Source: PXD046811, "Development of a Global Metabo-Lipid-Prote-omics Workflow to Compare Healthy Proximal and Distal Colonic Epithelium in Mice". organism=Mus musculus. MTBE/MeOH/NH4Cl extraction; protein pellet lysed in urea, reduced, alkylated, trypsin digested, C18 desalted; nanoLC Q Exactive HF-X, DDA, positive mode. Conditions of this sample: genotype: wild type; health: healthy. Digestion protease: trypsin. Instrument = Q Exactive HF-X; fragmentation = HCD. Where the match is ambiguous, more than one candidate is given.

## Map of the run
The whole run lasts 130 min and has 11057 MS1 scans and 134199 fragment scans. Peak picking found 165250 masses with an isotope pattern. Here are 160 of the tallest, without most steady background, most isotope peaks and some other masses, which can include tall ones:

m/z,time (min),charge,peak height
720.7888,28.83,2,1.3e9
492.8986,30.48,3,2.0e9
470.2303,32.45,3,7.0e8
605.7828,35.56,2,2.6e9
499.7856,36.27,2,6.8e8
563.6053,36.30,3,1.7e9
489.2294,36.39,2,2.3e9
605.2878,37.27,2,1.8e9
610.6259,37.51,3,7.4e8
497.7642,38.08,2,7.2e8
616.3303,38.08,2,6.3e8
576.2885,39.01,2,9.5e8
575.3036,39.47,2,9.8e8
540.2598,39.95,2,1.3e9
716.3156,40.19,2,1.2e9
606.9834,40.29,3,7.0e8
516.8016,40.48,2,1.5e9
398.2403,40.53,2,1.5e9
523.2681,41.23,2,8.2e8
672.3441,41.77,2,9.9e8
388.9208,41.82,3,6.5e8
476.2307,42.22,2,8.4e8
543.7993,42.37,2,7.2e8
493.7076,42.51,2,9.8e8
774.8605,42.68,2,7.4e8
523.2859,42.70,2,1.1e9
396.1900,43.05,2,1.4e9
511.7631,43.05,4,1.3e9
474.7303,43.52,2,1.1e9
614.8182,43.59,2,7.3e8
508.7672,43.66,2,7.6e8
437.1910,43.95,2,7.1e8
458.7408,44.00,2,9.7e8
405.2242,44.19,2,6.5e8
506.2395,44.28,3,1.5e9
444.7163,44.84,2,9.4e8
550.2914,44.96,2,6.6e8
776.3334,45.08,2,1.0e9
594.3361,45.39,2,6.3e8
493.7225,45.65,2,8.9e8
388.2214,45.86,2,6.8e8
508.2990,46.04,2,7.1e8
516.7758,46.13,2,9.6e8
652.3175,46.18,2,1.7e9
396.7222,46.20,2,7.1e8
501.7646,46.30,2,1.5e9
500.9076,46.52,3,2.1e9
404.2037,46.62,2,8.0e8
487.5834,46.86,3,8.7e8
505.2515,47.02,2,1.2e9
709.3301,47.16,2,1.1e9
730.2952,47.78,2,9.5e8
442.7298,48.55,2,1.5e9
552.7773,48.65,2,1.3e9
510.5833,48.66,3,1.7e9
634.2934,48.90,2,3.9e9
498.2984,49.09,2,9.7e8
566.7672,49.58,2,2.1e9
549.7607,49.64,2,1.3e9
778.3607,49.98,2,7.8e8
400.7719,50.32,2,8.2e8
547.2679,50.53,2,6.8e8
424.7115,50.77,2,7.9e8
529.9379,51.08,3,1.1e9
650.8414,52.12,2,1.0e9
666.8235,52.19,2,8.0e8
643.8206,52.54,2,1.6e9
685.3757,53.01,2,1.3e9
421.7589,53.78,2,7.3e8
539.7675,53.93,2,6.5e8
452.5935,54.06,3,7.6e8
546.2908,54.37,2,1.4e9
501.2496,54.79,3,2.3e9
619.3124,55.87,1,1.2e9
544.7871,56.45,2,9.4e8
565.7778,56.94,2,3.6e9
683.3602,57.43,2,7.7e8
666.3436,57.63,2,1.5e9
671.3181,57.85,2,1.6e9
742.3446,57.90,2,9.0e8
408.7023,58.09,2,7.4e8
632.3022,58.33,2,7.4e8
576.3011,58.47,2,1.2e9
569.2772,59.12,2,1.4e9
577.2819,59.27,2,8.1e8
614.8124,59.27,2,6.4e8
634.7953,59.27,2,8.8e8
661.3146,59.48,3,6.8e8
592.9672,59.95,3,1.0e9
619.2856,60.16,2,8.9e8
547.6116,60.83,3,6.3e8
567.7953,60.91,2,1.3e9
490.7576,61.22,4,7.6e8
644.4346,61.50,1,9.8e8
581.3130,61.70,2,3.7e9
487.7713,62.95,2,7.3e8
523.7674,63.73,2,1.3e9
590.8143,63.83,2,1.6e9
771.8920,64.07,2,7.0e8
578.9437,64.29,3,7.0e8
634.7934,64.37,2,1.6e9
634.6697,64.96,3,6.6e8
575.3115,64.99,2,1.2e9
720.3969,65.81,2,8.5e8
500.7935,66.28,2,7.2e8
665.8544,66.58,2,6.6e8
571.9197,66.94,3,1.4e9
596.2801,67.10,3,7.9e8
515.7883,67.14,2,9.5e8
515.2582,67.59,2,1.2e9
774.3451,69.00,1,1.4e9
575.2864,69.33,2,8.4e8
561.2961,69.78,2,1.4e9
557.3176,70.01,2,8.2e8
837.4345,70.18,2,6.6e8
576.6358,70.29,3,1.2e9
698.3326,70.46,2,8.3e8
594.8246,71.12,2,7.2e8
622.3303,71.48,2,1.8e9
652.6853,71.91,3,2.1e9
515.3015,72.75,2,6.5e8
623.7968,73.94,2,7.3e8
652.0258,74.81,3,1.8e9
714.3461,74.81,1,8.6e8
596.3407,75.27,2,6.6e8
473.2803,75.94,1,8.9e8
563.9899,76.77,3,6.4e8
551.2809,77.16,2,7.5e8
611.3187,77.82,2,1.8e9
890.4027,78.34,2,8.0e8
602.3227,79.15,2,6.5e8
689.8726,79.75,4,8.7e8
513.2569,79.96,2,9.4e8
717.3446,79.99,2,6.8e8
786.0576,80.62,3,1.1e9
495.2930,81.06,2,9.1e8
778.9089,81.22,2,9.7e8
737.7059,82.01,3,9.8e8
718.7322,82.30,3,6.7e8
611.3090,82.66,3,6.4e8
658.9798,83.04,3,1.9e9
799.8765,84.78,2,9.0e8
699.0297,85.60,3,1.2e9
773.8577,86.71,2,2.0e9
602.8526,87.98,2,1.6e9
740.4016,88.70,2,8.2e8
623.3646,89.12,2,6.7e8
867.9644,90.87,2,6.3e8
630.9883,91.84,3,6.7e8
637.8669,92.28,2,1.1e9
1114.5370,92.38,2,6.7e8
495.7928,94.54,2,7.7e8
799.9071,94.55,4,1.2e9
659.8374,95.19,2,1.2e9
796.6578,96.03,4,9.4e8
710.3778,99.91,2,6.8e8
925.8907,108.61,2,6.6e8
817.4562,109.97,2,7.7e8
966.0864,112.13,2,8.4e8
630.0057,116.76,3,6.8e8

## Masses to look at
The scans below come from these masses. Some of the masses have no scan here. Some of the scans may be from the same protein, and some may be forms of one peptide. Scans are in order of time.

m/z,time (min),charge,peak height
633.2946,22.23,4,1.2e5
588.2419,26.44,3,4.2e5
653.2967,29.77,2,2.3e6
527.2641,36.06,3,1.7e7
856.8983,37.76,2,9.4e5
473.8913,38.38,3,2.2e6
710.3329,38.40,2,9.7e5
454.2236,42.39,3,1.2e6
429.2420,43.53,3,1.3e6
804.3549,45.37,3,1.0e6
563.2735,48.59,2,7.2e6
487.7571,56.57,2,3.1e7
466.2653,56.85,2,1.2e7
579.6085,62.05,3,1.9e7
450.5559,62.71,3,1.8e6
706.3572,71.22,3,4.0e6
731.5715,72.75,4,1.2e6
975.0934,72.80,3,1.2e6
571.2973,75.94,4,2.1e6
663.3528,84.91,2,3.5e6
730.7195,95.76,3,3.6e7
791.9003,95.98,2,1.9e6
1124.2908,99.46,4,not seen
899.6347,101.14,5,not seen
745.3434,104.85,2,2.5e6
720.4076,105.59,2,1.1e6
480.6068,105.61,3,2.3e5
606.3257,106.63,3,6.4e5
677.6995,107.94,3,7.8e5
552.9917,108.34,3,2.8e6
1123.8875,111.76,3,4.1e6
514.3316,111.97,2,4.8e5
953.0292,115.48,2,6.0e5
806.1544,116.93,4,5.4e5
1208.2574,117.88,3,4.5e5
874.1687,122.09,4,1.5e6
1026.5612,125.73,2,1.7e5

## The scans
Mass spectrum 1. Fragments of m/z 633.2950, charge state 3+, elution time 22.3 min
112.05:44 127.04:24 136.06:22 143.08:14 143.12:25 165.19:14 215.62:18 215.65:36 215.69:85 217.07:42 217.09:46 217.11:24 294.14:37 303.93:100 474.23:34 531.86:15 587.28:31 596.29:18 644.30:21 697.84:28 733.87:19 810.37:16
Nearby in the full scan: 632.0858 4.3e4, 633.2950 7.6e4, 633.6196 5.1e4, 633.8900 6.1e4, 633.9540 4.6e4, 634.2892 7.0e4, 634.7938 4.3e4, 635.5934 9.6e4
Likeliest peptide: none found

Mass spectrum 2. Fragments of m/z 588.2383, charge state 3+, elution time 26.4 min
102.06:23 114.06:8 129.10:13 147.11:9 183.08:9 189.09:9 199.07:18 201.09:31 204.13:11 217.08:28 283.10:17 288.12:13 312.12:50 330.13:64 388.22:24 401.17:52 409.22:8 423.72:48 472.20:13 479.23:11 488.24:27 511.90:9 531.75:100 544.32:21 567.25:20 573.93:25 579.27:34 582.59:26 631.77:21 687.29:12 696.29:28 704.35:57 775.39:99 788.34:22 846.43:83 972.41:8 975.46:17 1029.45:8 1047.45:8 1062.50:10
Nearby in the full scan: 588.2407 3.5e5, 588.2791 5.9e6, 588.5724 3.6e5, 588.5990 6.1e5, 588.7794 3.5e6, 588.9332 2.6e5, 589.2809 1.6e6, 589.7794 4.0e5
Likeliest peptide: EGGGAEEAEDEGGDRER
Match confidence: 60%
From: A-kinase anchoring protein 17A (Akap17a, A0AAA9WW07), if the peptide is right
Identified fragments:
ion	m/z
a1	102.06
b4-H2O	283.10
y10++	567.25
y11++	631.77
y12-H2O++	687.29
y12++	696.29

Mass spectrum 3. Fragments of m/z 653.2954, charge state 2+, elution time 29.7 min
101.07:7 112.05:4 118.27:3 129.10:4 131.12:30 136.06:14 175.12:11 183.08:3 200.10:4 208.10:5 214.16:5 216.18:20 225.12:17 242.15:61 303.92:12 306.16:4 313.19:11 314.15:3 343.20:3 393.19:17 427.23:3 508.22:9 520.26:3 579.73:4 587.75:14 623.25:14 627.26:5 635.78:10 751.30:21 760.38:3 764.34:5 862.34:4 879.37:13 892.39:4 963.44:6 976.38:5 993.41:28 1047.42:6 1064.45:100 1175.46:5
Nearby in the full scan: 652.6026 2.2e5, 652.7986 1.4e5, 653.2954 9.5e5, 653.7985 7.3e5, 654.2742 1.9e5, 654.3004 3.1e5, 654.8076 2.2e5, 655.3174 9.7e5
Likeliest peptide: IQANQQDDSMR
Match confidence: 99%
From: Lipolysis-stimulated lipoprotein receptor (Lsr, Q99KG5)
Identified fragments:
ion	m/z
immonium Q	101.07
y1	175.12
int. QA	200.10
a2	214.16
b2-NH3	225.12
b2	242.15
y2	306.16
b3	313.19
int. QAN	314.15
y3	393.19
b4	427.23
y4	508.22
y10-H2O++	587.75
y5	623.25
y6	751.30
y7-NH3	862.34
y7	879.37
y8-NH3	976.38
y8	993.41
y9-NH3	1047.42
y9	1064.45

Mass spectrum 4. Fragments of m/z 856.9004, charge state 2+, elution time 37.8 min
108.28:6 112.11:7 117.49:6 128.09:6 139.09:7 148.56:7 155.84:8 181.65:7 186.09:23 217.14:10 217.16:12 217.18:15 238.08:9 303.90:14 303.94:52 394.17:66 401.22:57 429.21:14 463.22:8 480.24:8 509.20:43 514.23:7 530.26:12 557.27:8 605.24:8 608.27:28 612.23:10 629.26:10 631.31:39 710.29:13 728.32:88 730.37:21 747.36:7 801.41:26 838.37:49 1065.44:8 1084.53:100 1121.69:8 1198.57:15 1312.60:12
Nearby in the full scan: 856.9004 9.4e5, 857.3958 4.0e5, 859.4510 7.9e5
Likeliest peptide: GQSQNNPGEAVTEPER
Match confidence: 99%
From: DENN domain-containing protein 2D (Dennd2d, Q91VV4)
Identified fragments:
ion	m/z
b2	186.09
y3	401.22
y4	530.26
b6-NH3	612.23
b6	629.26
y5	631.31
y6	730.37
y7	801.41
y10	1084.53
y11	1198.57
y12	1312.60

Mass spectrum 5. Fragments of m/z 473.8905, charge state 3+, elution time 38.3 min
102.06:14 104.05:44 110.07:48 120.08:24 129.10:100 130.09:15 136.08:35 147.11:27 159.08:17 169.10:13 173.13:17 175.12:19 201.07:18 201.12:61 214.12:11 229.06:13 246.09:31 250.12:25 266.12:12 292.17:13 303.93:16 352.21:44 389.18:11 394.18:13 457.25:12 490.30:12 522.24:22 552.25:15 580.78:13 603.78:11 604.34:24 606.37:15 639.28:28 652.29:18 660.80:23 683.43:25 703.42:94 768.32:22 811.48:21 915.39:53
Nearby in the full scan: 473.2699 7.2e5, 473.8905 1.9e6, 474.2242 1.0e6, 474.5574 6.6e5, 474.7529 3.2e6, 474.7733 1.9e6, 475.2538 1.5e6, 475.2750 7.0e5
Likeliest peptide: VNYKFESGTC[+57.0215]SK
Match confidence: 99%
From: a variant or close relative of Epithelial splicing regulatory protein 1 (Esrp1, Q3US41)
Identified fragments:
ion	m/z
immonium E	102.06
immonium F	120.08
y1-H2O	129.10
y1-NH3	130.09
immonium Y	136.08
y1	147.11
b2	214.12
y3	394.18
y9++	522.24
y5	552.25
y10++	603.78
y6	639.28
y11-NH3++	652.29
y11++	660.80
y7	768.32
y8	915.39

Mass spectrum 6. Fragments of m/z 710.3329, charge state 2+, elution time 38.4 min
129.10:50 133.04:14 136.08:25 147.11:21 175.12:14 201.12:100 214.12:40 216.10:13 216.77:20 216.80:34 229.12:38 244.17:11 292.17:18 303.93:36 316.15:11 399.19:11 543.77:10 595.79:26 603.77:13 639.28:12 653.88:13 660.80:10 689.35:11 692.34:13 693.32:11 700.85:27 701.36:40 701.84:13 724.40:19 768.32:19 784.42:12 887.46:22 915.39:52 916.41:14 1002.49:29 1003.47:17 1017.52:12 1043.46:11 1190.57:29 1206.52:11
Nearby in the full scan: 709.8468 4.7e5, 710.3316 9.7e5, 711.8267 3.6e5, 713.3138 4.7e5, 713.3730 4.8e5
Same neutral mass as scan 5, in a different charge state and at about the same time. The peaks in common include scan 5's b2, y1, y6, y7, y8, y10++ and y11++.
Likeliest peptide: VNYKFESGTC[+57.0215]SK
Match confidence: 99%
From: a variant or close relative of Epithelial splicing regulatory protein 1 (Esrp1, Q3US41)
Identified fragments:
ion	m/z
y1-H2O	129.10
immonium C(cam)	133.04
immonium Y	136.08
y1	147.11
b2	214.12
y10++	603.77
y6	639.28
y11++	660.80
y7	768.32
y8	915.39
y9	1043.46
y10	1206.52

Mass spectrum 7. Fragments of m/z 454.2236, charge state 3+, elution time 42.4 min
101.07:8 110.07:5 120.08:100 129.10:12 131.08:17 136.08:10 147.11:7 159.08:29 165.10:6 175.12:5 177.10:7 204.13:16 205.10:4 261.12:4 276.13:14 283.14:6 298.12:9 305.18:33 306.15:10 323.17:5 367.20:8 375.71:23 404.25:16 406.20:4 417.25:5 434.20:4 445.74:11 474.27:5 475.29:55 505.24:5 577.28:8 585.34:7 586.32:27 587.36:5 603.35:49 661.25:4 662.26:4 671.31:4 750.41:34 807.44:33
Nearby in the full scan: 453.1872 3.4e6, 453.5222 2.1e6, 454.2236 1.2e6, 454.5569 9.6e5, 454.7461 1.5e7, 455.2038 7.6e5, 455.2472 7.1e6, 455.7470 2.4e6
Likeliest peptide: QRQEELC[+57.0215]LER
Match confidence: 90%
From: Retinol-binding protein 4 (Rbp4, Q00724)
Identified fragments:
ion	m/z
a1	101.07
y1	175.12
y3	417.25
y4	577.28
b5	671.31
Further peaks fit a co-eluting peptide: TGFQAVTGK (2+), giving y1 147.11, b2 159.08, y2 204.13, y3 305.18, b3 306.15, y4 404.25, b4 434.20, y5 475.29, b5 505.24, y6 603.35, y7 750.41, y8 807.44

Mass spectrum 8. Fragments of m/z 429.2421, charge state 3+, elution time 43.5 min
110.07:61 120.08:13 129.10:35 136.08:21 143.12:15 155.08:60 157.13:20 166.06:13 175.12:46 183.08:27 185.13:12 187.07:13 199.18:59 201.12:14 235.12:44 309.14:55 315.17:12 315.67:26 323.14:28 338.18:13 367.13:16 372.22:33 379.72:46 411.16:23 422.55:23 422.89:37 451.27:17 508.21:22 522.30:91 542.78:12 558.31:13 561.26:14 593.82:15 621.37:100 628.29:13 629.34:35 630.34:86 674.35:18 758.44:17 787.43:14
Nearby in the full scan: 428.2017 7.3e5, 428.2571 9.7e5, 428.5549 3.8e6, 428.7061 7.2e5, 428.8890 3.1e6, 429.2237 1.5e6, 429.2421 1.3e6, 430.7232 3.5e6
Likeliest peptide: VAAEKEQELLR
Match confidence: 90%
From: Guanylate-binding protein 6 (Gbp6, A0A0G2JDV3)
Identified fragments:
ion	m/z
a2	143.12
y1	175.12
y9++	558.31
y10++	593.82
y6	787.43

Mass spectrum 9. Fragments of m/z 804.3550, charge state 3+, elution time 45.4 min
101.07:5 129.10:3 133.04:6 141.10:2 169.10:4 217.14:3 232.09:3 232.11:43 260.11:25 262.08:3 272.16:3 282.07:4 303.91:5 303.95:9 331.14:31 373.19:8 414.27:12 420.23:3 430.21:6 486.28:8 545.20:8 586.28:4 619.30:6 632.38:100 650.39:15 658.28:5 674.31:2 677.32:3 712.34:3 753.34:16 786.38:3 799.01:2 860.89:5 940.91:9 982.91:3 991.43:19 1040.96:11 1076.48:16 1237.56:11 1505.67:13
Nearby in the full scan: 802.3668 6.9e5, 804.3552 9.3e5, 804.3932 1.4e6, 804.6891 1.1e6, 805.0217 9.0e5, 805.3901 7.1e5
Likeliest peptide: C[+57.0215]VAVTC[+57.0215]SQPC[+57.0215]NAEEKEQC[+57.0215]LK
Match confidence: 90%
From: Mucin-13 (Muc13, P19467)
Identified fragments:
ion	m/z
immonium Q	101.07
y1-H2O	129.10
a1	133.04
a2	232.11
b2	260.11
int. TC[+57.0215]	262.08
int. AVT	272.16
b3	331.14
y3	420.23
b4	430.21
y5	677.32
y12++	753.34
y14++	860.89
y15++	940.91
y16-NH3++	982.91
y16++	991.43
y17++	1040.96
y18++	1076.48
y12	1505.67

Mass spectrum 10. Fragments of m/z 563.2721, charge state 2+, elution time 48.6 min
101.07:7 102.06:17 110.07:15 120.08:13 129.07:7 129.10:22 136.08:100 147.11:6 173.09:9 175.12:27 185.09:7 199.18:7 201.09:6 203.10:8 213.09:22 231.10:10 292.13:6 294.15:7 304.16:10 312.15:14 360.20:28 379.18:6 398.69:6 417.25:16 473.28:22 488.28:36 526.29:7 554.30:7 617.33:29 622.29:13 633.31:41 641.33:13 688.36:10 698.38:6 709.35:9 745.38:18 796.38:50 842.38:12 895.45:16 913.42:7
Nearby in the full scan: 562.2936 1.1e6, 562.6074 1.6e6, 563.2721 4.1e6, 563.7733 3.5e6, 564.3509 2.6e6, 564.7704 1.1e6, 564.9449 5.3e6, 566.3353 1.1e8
Likeliest peptide: ETVYC[+57.0215]IGQR
Match confidence: 99%
From: SH2/SH3 adapter protein Nck1 (Nck1, Q99M51)
Identified fragments:
ion	m/z
immonium Q	101.07
a1	102.06
immonium Y	136.08
y1	175.12
a2	203.10
b2-H2O	213.09
b2	231.10
b3-H2O	312.15
y3	360.20
y6++	398.69
y4	473.28
y5	633.31
y6	796.38
y7	895.45

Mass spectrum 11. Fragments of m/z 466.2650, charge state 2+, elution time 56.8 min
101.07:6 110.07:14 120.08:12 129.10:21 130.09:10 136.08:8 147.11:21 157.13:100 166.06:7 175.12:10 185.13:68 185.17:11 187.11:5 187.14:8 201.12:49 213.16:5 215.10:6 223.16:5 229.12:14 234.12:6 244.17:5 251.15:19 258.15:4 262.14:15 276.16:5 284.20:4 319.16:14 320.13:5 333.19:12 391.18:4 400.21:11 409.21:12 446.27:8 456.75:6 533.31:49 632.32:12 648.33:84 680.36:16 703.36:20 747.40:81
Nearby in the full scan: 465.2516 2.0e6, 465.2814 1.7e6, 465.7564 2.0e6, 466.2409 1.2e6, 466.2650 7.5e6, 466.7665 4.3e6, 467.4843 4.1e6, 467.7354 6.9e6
Likeliest peptide: ALVDSLSAR
Match confidence: 99%
From: Nicotinate phosphoribosyltransferase (Naprt, Q8CC86)
Identified fragments:
ion	m/z
a2	157.13
y1	175.12
b2	185.13
int. LV-CO	185.17
int. VD-CO	187.11
int. SL	201.12
int. LV	213.16
int. VD	215.10
b3	284.20
y3	333.19
y4	446.27
y5	533.31
y6	648.33
y7	747.40

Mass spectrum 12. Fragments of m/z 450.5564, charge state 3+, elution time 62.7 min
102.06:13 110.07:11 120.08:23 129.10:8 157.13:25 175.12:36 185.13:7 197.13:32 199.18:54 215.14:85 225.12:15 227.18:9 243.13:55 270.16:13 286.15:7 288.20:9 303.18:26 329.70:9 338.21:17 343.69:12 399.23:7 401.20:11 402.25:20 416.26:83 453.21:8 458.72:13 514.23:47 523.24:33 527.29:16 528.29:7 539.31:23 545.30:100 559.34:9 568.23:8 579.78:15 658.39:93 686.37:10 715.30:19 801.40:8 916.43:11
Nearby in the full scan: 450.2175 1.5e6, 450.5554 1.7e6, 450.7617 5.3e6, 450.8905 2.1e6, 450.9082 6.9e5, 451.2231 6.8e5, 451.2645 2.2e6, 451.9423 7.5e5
Likeliest peptide: TPNQDTEFLQR picked at isotope +1
Match confidence: 75%
Identified fragments:
ion	m/z
immonium E	102.06
immonium F	120.08
y1	175.12
y2-NH3	286.15
y2	303.18
y3-NH3	399.23
y3	416.26

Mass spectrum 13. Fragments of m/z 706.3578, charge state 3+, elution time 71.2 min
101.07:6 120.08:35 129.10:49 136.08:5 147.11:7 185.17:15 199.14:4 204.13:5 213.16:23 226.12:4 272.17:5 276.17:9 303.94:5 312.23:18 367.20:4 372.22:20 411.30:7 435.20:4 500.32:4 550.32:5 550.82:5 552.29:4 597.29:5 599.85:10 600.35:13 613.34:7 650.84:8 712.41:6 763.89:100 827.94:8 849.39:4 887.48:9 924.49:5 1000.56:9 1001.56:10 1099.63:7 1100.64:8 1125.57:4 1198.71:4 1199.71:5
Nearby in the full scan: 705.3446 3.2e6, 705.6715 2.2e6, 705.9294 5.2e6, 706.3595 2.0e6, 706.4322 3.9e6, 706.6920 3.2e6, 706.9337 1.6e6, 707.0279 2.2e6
Likeliest peptide: [-17.0265]-QGFFKPEYGRPSVSAPNPR
Match confidence: 90%
From: Valine--tRNA ligase (Vars1, Q9Z1Q9)
Identified fragments:
ion	m/z
immonium Q	101.07
immonium F	120.08
immonium Y	136.08
y2	272.17
b10++	597.29
y12++	650.84
y14++	763.89
y15++	827.94
y9	924.49
Further peaks fit a co-eluting peptide: LVVVLC[+57.0215]NLKPQK (2+), giving y1 147.11, b2 213.16, b3 312.23, y3 372.22, b4 411.30, y4 500.32, y7 887.48, y8 1000.56, y9 1099.63

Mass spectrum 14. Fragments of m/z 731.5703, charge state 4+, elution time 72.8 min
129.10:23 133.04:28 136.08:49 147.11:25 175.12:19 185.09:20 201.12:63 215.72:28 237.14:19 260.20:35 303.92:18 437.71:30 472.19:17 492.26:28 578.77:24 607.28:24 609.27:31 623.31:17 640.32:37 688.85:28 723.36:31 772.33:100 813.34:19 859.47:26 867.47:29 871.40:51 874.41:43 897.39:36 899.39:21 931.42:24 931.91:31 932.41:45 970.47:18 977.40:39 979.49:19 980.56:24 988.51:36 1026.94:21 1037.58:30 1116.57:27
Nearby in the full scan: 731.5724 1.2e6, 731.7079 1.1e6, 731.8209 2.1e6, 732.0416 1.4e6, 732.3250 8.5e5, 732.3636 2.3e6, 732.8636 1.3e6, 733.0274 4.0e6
Likeliest peptide: DLPVHAC[+57.0215]SYC[+57.0215]GIHDPAC[+57.0215]VVYC[+57.0215]NTSK
Match confidence: 90%
From: Regulator of nonsense transcripts 1 (Upf1, Q9EPU0)
Identified fragments:
ion	m/z
y1-H2O	129.10
immonium C(cam)	133.04
immonium Y	136.08
y1	147.11
a2	201.12
int. VH	237.14
y5	609.27
y6	772.33
b14++	813.34
y7	871.40
b16++	897.39
y16-H2O++	931.91
y16-H2O++ isotope	932.41
y8	970.47
b17++	977.40
b18++	1026.94

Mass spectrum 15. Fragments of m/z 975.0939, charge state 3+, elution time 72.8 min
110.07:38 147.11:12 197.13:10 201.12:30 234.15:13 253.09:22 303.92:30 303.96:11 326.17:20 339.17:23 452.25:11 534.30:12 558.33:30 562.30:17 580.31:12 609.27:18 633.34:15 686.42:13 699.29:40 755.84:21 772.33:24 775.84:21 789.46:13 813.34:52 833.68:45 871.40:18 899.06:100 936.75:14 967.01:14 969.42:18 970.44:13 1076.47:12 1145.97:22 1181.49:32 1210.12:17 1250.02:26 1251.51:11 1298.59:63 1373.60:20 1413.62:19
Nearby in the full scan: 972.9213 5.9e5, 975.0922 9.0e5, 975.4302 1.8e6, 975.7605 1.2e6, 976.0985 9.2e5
Same neutral mass as scan 14, in a different charge state and at about the same time. The peaks in common include scan 14's b14++, y1, y5, y6 and y7.
Likeliest peptide: DLPVHAC[+57.0215]SYC[+57.0215]GIHDPAC[+57.0215]VVYC[+57.0215]NTSK
Match confidence: 99%
From: Regulator of nonsense transcripts 1 (Upf1, Q9EPU0)
Identified fragments:
ion	m/z
immonium H	110.07
y1	147.11
int. PV	197.13
a2	201.12
y2	234.15
int. HD	253.09
b3	326.17
a5	534.30
b5	562.30
y5	609.27
b6	633.34
b13++	755.84
y6	772.33
y13++	775.84
b14++	813.34
y7	871.40
y23+++	899.06
y24+++	936.75
parent-NH3+++	969.42
b19++	1076.47
y19++	1145.97
y20++	1181.49
y21++	1250.02
y11	1298.59
b12	1373.60
y12	1413.62

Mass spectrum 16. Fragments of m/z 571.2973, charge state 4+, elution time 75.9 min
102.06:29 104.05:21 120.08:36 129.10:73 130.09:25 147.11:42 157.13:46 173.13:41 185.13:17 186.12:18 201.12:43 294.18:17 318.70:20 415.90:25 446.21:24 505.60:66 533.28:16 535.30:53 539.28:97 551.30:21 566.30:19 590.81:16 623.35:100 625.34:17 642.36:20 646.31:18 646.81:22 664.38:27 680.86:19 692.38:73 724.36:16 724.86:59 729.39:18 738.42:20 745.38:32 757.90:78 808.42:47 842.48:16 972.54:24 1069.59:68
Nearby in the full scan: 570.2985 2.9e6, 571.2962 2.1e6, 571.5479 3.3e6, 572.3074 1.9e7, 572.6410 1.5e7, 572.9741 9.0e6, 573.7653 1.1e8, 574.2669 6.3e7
Likeliest peptide: LVHSNLEEDPEEVRVEFIK
Match confidence: 90%
From: Intraflagellar transport protein 22 homolog (Ift22, Q9DAI2)
Identified fragments:
ion	m/z
immonium E	102.06
immonium F	120.08
y1-H2O	129.10
y1-NH3	130.09
y1	147.11
y10+++	415.90
b5-H2O	533.28
b5	551.30
y9-NH3++	566.30
y10++	623.35
b6	664.38
y11++	680.86
y12++	745.38

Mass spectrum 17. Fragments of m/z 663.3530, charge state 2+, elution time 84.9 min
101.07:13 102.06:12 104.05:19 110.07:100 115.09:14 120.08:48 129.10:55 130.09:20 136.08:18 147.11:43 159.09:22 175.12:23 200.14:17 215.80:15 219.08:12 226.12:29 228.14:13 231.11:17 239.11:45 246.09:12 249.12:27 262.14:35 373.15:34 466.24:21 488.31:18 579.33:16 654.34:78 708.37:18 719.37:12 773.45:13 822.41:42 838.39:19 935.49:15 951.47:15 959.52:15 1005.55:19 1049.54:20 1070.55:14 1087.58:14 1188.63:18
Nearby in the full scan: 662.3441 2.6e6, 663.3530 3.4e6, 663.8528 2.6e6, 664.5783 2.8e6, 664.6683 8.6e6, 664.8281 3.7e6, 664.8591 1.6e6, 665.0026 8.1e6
Likeliest peptide: HTQWGLDLLDK
Match confidence: 90%
From: Cdc42-interacting protein 4 (Trip10, Q8CJ53)
Identified fragments:
ion	m/z
immonium Q	101.07
immonium H	110.07
y1-H2O	129.10
y1-NH3	130.09
y1	147.11
immonium W	159.09
b2	239.11
y2	262.14
y4	488.31
parent-H2O++	654.34
y7	773.45
b7	838.39
b8	951.47
y8	959.52
y9-NH3	1070.55
y9	1087.58
y10	1188.63

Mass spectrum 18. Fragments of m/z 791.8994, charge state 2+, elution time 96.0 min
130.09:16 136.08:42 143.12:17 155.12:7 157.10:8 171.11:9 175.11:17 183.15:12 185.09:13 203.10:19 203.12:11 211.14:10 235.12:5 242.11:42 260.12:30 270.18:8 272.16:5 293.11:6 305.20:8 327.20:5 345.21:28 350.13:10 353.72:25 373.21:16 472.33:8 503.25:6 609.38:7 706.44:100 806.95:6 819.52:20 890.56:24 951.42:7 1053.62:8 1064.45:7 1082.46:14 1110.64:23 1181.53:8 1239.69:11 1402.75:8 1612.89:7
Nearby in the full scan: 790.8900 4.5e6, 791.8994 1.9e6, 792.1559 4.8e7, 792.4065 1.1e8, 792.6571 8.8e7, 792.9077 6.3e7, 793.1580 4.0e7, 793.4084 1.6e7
Likeliest peptide: no reliable match

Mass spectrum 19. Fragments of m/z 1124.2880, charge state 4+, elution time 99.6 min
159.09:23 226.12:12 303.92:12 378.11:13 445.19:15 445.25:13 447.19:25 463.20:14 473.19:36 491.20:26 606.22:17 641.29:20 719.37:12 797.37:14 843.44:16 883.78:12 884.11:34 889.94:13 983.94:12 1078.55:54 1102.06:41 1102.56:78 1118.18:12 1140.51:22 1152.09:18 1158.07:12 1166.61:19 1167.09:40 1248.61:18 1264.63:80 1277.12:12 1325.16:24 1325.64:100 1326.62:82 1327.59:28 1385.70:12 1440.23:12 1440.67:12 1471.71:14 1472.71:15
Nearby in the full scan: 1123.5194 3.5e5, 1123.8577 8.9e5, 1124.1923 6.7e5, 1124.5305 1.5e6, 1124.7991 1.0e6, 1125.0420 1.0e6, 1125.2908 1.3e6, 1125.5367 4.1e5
Likeliest peptide: HSGLC[+57.0215]LETQNWPDSVNQPQFPPALLRPGEEYNHTTWFK
Match confidence: 60%
From: Galactose mutarotase (Galm, Q8K157), if the peptide is right
Identified fragments:
ion	m/z
immonium W	159.09
int. PDSVNQ	641.29
y18+++	719.37
b7	797.37
y21+++	843.44
b17++	983.94
y18++	1078.55
b10	1140.51
y19++	1152.09
y21++	1264.63
y23++	1385.70

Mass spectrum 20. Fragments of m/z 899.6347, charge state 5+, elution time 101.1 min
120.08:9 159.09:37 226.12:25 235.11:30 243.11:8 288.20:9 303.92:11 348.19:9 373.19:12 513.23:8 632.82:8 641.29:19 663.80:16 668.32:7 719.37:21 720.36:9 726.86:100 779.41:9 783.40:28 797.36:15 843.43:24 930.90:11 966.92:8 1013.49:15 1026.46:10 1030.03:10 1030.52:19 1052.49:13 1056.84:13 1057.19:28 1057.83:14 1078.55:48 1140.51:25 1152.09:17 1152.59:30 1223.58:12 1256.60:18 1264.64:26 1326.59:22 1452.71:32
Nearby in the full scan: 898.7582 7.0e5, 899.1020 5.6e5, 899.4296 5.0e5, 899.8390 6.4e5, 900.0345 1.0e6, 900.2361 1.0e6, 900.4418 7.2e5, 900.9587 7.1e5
Likeliest peptide: HSGLC[+57.0215]LETQNWPDSVNQPQFPPALLRPGEEYNHTTWFK
Match confidence: 60%
From: Galactose mutarotase (Galm, Q8K157), if the peptide is right
Identified fragments:
ion	m/z
immonium F	120.08
immonium W	159.09
int. PQF	373.19
int. PDSVN	513.23
int. PDSVNQ	641.29
b11++	663.80
b6	668.32
y18+++	719.37
b7	797.36
y21+++	843.43
b9	1026.46
y17++	1030.03
y18++	1078.55
b10	1140.51
y19++	1152.09
y19++ isotope	1152.59
y21++	1264.64
b11	1326.59

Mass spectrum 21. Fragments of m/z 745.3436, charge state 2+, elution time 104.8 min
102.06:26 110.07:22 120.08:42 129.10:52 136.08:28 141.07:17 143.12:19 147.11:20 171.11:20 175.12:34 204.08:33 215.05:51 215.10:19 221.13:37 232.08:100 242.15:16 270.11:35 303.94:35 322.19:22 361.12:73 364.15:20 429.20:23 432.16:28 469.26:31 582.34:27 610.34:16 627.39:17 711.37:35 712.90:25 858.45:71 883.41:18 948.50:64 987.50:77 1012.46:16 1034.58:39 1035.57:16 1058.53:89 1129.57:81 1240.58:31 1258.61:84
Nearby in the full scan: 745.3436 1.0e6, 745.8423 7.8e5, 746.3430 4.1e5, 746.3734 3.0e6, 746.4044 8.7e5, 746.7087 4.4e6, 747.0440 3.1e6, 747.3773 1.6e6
Likeliest peptide: AC[+57.0215]EAAEFELFFR
Match confidence: 99%
From: Nicotinate phosphoribosyltransferase (Naprt, Q8CC86)
Identified fragments:
ion	m/z
immonium E	102.06
immonium F	120.08
y1	175.12
a2	204.08
b2	232.08
y2	322.19
b3	361.12
b4	432.16
y3	469.26
y4	582.34
y6	858.45
y7	987.50
y8	1058.53
y9	1129.57
y10	1258.61

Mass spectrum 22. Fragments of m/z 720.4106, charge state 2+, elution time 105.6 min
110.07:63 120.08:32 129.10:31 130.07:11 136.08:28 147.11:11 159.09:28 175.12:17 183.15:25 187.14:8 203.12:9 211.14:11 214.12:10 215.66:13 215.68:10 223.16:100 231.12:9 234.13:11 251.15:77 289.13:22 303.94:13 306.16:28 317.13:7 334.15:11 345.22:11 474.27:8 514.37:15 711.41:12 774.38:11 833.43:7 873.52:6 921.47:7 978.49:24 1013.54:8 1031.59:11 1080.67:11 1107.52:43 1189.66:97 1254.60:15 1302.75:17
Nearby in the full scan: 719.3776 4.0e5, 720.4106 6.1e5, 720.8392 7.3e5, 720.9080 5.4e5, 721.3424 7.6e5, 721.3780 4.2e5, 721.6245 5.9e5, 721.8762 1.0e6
Likeliest peptide: HIGTSAIMDLLLR
Match confidence: 90%
From: Serine/threonine-protein phosphatase 6 regulatory subunit 3 (Ppp6r3, Q922D4) (or a close relative)
Identified fragments:
ion	m/z
immonium H	110.07
y1	175.12
a2	223.16
b2	251.15
y4	514.37
parent-H2O++	711.41
y7	873.52
y9	1031.59
y11	1189.66
y12	1302.75
Further peaks fit a co-eluting peptide: WFEGFNWEGLR (2+), giving b2 334.15, y3 345.22, y4 474.27, y7 921.47, y8 978.49, y9 1107.52, y10 1254.60

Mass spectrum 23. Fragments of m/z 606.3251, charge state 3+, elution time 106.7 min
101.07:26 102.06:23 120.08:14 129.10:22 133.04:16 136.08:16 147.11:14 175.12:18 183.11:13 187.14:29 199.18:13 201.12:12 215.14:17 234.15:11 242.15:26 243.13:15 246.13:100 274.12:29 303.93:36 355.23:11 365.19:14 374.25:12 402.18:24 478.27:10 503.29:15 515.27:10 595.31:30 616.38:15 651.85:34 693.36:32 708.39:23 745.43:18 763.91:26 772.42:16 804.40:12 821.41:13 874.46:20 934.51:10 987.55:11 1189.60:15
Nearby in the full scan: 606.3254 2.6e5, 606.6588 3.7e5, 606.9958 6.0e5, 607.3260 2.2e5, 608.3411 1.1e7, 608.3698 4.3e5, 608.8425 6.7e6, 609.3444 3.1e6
Likeliest peptide: C[+57.0215]LQLLSDLEELEAKR
Match confidence: 90%
From: Vacuolar ATPase assembly protein VMA22 (Vma22, Q8VE99)
Identified fragments:
ion	m/z
immonium Q	101.07
immonium E	102.06
a1	133.04
y1	175.12
int. LS-H2O	183.11
int. LS	201.12
int. LE-CO	215.14
int. LQ	242.15
int. LE	243.13
a2	246.13
b2	274.12
int. LQL	355.23
y3	374.25
b3	402.18
y4	503.29
b4	515.27
y10++	595.31
y5	616.38
y11++	651.85
y12++	708.39
y6	745.43
y13-NH3++	763.91
y13++	772.42
y7	874.46
y8	987.55
y10	1189.60

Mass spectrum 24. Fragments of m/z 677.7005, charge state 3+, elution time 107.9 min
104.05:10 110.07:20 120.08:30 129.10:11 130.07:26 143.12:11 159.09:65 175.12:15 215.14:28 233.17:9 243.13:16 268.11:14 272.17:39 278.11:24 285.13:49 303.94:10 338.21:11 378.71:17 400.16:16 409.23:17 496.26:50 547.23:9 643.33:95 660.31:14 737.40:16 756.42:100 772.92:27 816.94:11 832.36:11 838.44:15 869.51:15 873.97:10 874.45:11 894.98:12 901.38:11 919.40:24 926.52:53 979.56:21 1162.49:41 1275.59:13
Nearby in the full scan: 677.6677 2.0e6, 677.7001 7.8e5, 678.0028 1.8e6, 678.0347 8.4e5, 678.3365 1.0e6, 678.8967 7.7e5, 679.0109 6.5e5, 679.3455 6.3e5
Likeliest peptide: ELLMATLEELSQEQLKR
Match confidence: 90%
From: NACHT, LRR and PYD domains-containing protein 6 (Nlrp6, Q91WS2)
Identified fragments:
ion	m/z
immonium M	104.05
y1	175.12
a2	215.14
b2	243.13
b3-H2O	338.21
y12++	737.40
y13++	772.92
y14++	838.44
y15++	894.98
Further peaks fit a co-eluting peptide: FHDFLGDSWGILFSHPR (3+), giving y2 272.17, b2 285.13, b3 400.16, y3 409.23, y4 496.26, b4 547.23, y5 643.33, y6 756.42, b7 832.36, b8 919.40, y8 926.52, b10 1162.49, b11 1275.59

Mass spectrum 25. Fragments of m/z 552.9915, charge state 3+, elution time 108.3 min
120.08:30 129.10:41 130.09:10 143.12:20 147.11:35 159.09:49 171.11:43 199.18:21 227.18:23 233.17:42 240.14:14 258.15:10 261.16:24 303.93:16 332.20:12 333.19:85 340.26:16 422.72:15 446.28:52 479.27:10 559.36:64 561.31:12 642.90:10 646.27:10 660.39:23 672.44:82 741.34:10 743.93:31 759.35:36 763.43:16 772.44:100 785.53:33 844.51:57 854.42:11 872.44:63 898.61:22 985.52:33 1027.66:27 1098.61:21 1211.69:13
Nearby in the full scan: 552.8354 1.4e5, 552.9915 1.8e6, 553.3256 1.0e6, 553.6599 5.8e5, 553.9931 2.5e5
Likeliest peptide: LGSDEKELILLLWK
Match confidence: 99%
From: Epithelial splicing regulatory protein 1 (Esrp1, Q3US41)
Identified fragments:
ion	m/z
y1-H2O	129.10
y1-NH3	130.09
a2	143.12
y1	147.11
immonium W	159.09
b2	171.11
int. LI-CO	199.18
int. LI	227.18
b3-H2O	240.14
b3	258.15
y2	333.19
int. LIL	340.26
y3	446.28
y4	559.36
y10++	642.90
y5	672.44
b7-H2O	741.34
y12++	743.93
b7	759.35
y13-H2O++	763.43
y13++	772.44
y6	785.53
b8-H2O	854.42
b8	872.44
y7	898.61
b9	985.52
y8	1027.66
b10	1098.61
b11	1211.69

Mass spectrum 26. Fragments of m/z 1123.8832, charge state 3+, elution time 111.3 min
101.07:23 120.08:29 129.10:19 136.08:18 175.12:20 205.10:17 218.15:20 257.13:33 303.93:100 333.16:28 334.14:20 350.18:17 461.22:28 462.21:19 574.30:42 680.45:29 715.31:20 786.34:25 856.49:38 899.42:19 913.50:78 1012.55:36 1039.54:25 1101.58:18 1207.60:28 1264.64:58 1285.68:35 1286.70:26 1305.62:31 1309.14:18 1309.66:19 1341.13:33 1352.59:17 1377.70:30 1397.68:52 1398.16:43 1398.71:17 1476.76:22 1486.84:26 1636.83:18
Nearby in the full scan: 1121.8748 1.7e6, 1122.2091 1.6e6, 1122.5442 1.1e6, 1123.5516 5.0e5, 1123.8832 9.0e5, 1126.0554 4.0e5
Likeliest peptide: not identified

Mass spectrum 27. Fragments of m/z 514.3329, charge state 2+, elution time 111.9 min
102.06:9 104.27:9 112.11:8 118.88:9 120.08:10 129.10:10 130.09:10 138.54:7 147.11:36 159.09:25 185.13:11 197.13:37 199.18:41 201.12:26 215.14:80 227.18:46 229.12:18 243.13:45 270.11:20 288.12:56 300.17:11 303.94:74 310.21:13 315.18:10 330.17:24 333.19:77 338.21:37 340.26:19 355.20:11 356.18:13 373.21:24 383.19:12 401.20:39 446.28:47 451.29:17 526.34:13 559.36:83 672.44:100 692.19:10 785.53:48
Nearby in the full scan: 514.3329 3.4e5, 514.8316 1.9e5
Compared with scan 25, the neutral mass is about 629.30 Da lighter. Shared peaks include scan 25's y1, y2, y3, y4, y5 and y6. Shifted by that mass: scan 25's b8 to 243.13 (b2 here).
Likeliest peptide: ELILLLWK
Match confidence: 99%
From: Epithelial splicing regulatory protein 1 (Esrp1, Q3US41)
Identified fragments:
ion	m/z
a1	102.06
y1-H2O	129.10
y1-NH3	130.09
y1	147.11
immonium W	159.09
int. LI-CO	199.18
a2	215.14
int. LI	227.18
b2	243.13
int. LW	300.17
y2-H2O	315.18
y2	333.19
b3-H2O	338.21
int. LIL	340.26
y3	446.28
b4-H2O	451.29
int. LLLW	526.34
y4	559.36
y5	672.44
y6	785.53

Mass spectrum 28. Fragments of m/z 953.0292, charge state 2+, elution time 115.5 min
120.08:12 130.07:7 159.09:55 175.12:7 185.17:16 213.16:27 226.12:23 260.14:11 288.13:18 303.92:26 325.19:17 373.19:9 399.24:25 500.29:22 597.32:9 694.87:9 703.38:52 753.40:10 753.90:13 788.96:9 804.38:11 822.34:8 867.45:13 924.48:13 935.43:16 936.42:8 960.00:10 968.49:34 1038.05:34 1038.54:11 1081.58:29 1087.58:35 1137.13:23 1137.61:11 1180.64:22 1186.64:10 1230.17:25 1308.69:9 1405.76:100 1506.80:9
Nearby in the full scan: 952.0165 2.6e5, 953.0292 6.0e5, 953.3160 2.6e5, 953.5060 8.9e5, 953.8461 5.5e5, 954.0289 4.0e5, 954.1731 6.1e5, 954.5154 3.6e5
Likeliest peptide: VLWTPQVLTNGVQFFR
Match confidence: 90%
From: Galactose mutarotase (Galm, Q8K157)
Identified fragments:
ion	m/z
immonium F	120.08
immonium W	159.09
y1	175.12
a2	185.17
b2	213.16
int. PQ	226.12
int. WT-CO	260.14
int. WT	288.13
int. PQV	325.19
b3	399.24
b4	500.29
y4	597.32
y12-NH3++	694.87
y12++	703.38
y6	753.40
y13++	753.90
y7	867.45
y8	968.49
y9	1081.58
y10	1180.64
y11	1308.69
y12	1405.76
y13	1506.80

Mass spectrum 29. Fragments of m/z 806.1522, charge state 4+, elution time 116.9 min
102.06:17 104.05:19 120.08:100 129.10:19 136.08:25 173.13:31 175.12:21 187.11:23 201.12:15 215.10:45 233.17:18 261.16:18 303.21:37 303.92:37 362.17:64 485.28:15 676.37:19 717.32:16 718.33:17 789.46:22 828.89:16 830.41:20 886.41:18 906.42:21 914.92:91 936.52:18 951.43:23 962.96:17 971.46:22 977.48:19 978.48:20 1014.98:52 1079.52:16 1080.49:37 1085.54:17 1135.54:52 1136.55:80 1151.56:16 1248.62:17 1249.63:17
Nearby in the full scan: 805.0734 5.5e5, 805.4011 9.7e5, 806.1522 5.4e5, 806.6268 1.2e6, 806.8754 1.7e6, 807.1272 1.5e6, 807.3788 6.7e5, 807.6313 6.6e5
Likeliest peptide: LAHHLVSLYYQSEEQVEEEFLDMAVLK picked at isotope +1
Match confidence: 50%
From: DNA replication licensing factor MCM4 (Mcm4, P49717), if the peptide is right
Identified fragments:
ion	m/z
immonium E	102.06
immonium M	104.05
immonium F	120.08
y1-H2O	129.10
immonium Y	136.08
y6	676.37
y7	789.46
y8	936.52

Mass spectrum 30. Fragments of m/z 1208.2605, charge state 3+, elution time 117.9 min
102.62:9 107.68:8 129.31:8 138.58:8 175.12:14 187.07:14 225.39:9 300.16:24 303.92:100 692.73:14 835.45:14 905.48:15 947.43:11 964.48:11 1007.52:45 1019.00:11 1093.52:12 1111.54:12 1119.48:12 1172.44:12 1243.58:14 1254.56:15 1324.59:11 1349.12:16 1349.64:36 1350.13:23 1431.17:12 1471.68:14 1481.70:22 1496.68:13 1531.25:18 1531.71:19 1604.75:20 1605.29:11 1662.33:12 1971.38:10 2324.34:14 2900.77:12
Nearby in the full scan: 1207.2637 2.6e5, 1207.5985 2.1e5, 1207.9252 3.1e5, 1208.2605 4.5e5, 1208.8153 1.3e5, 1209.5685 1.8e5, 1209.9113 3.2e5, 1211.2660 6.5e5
Likeliest peptide: EGILFVTYPDGRPTGDAFVLFAC[+57.0215]EEYAQNALR picked at isotope +3
Match confidence: 85%
From: Epithelial splicing regulatory protein 1 (Esrp1, Q3US41)
Identified fragments:
ion	m/z
y1	175.12
b2	187.07
b3	300.16
y7	835.45
b8-H2O	905.48
y8	964.48
y9	1093.52
y11	1324.59
y24++	1349.12
y12	1471.68

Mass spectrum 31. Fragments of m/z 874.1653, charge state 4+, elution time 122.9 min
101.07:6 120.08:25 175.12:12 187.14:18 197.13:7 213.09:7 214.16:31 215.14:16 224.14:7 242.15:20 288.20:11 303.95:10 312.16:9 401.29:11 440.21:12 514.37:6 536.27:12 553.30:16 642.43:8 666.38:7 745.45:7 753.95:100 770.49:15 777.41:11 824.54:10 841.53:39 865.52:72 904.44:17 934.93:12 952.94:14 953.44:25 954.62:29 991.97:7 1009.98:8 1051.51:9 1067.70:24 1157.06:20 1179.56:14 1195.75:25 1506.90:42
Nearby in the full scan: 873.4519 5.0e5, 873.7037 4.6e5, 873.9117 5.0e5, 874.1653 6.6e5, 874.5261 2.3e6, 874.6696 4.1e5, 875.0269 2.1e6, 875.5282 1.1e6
Likeliest peptide: none found

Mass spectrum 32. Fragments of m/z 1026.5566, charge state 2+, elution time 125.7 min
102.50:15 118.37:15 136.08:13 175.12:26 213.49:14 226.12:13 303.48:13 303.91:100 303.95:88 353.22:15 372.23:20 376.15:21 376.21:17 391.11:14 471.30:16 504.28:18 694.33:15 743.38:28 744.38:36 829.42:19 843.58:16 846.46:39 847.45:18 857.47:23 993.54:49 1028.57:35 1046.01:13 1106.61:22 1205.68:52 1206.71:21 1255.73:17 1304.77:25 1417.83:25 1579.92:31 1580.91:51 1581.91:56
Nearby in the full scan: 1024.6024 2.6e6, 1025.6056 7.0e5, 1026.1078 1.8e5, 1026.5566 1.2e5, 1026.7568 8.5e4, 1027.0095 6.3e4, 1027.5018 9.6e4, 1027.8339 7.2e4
Likeliest peptide: TASPDYLVVLFGITAGATGAK
Match confidence: 90%
From: Epithelial splicing regulatory protein 1 (Esrp1, Q3US41)
Identified fragments:
ion	m/z
immonium Y	136.08
y4	376.21
y6	504.28
b8-H2O	829.42
y10	846.46
y11	993.54
y12	1106.61
y13	1205.68
y14	1304.77
y15	1417.83
y16	1580.91
y16 isotope	1581.91

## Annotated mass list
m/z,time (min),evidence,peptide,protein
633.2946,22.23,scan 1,unknown,-
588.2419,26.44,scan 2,EGGGAEEAEDEGGDRER (uncertain),"Akap17a, if the peptide is right"
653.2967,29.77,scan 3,IQANQQDDSMR,Lsr
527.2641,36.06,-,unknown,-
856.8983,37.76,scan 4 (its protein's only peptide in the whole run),GQSQNNPGEAVTEPER,Dennd2d (rests on one peptide)
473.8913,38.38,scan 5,VNYKFESGTC[+57.0215]SK,a variant or close relative of Esrp1
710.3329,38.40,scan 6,VNYKFESGTC[+57.0215]SK,a variant or close relative of Esrp1
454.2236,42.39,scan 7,QRQEELC[+57.0215]LER,Rbp4
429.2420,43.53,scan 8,VAAEKEQELLR,Gbp6
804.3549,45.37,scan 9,C[+57.0215]VAVTC[+57.0215]SQPC[+57.0215]NAEEKEQC[+57.0215]LK,Muc13
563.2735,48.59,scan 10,ETVYC[+57.0215]IGQR,Nck1
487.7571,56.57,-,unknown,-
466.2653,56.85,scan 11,ALVDSLSAR,Naprt
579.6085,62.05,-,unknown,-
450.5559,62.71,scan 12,TPNQDTEFLQR picked at isotope +1 (uncertain),-
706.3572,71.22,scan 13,[-17.0265]-QGFFKPEYGRPSVSAPNPR,Vars1
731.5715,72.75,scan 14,DLPVHAC[+57.0215]SYC[+57.0215]GIHDPAC[+57.0215]VVYC[+57.0215]NTSK,Upf1
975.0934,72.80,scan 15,DLPVHAC[+57.0215]SYC[+57.0215]GIHDPAC[+57.0215]VVYC[+57.0215]NTSK,Upf1
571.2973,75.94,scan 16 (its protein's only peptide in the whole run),LVHSNLEEDPEEVRVEFIK,Ift22 (rests on one peptide)
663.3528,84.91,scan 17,HTQWGLDLLDK,Trip10
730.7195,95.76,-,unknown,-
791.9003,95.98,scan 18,unknown,-
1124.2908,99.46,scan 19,HSGLC[+57.0215]LETQNWPDSVNQPQFPPALLRPGEEYNHTTWFK (uncertain),"Galm, if the peptide is right"
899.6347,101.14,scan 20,HSGLC[+57.0215]LETQNWPDSVNQPQFPPALLRPGEEYNHTTWFK (uncertain),"Galm, if the peptide is right"
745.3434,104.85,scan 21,AC[+57.0215]EAAEFELFFR,Naprt
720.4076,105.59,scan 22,HIGTSAIMDLLLR,Ppp6r3 (or a close relative)
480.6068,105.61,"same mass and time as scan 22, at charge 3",HIGTSAIMDLLLR,Ppp6r3 (or a close relative)
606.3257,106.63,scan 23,C[+57.0215]LQLLSDLEELEAKR,Vma22
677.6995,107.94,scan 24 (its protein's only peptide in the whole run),ELLMATLEELSQEQLKR,Nlrp6 (rests on one peptide)
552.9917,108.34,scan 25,LGSDEKELILLLWK,Esrp1
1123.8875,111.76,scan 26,unknown,-
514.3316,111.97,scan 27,ELILLLWK,Esrp1
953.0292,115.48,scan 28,VLWTPQVLTNGVQFFR,Galm
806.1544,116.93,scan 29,LAHHLVSLYYQSEEQVEEEFLDMAVLK picked at isotope +1 (uncertain),"Mcm4, if the peptide is right"
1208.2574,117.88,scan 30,EGILFVTYPDGRPTGDAFVLFAC[+57.0215]EEYAQNALR picked at isotope +3,Esrp1
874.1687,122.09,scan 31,unknown,-
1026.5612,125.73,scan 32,TASPDYLVVLFGITAGATGAK,Esrp1

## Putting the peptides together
- Scans 5, 6, 25, 27, 30 and 32: 5 peptides of Epithelial splicing regulatory protein 1 (Esrp1, Q3US41) or of its close relatives.
- Scans 11 and 21: 2 peptides of Nicotinate phosphoribosyltransferase (Naprt, Q8CC86). These scans cover residues 35-46 and 527-535 of its 538 residues.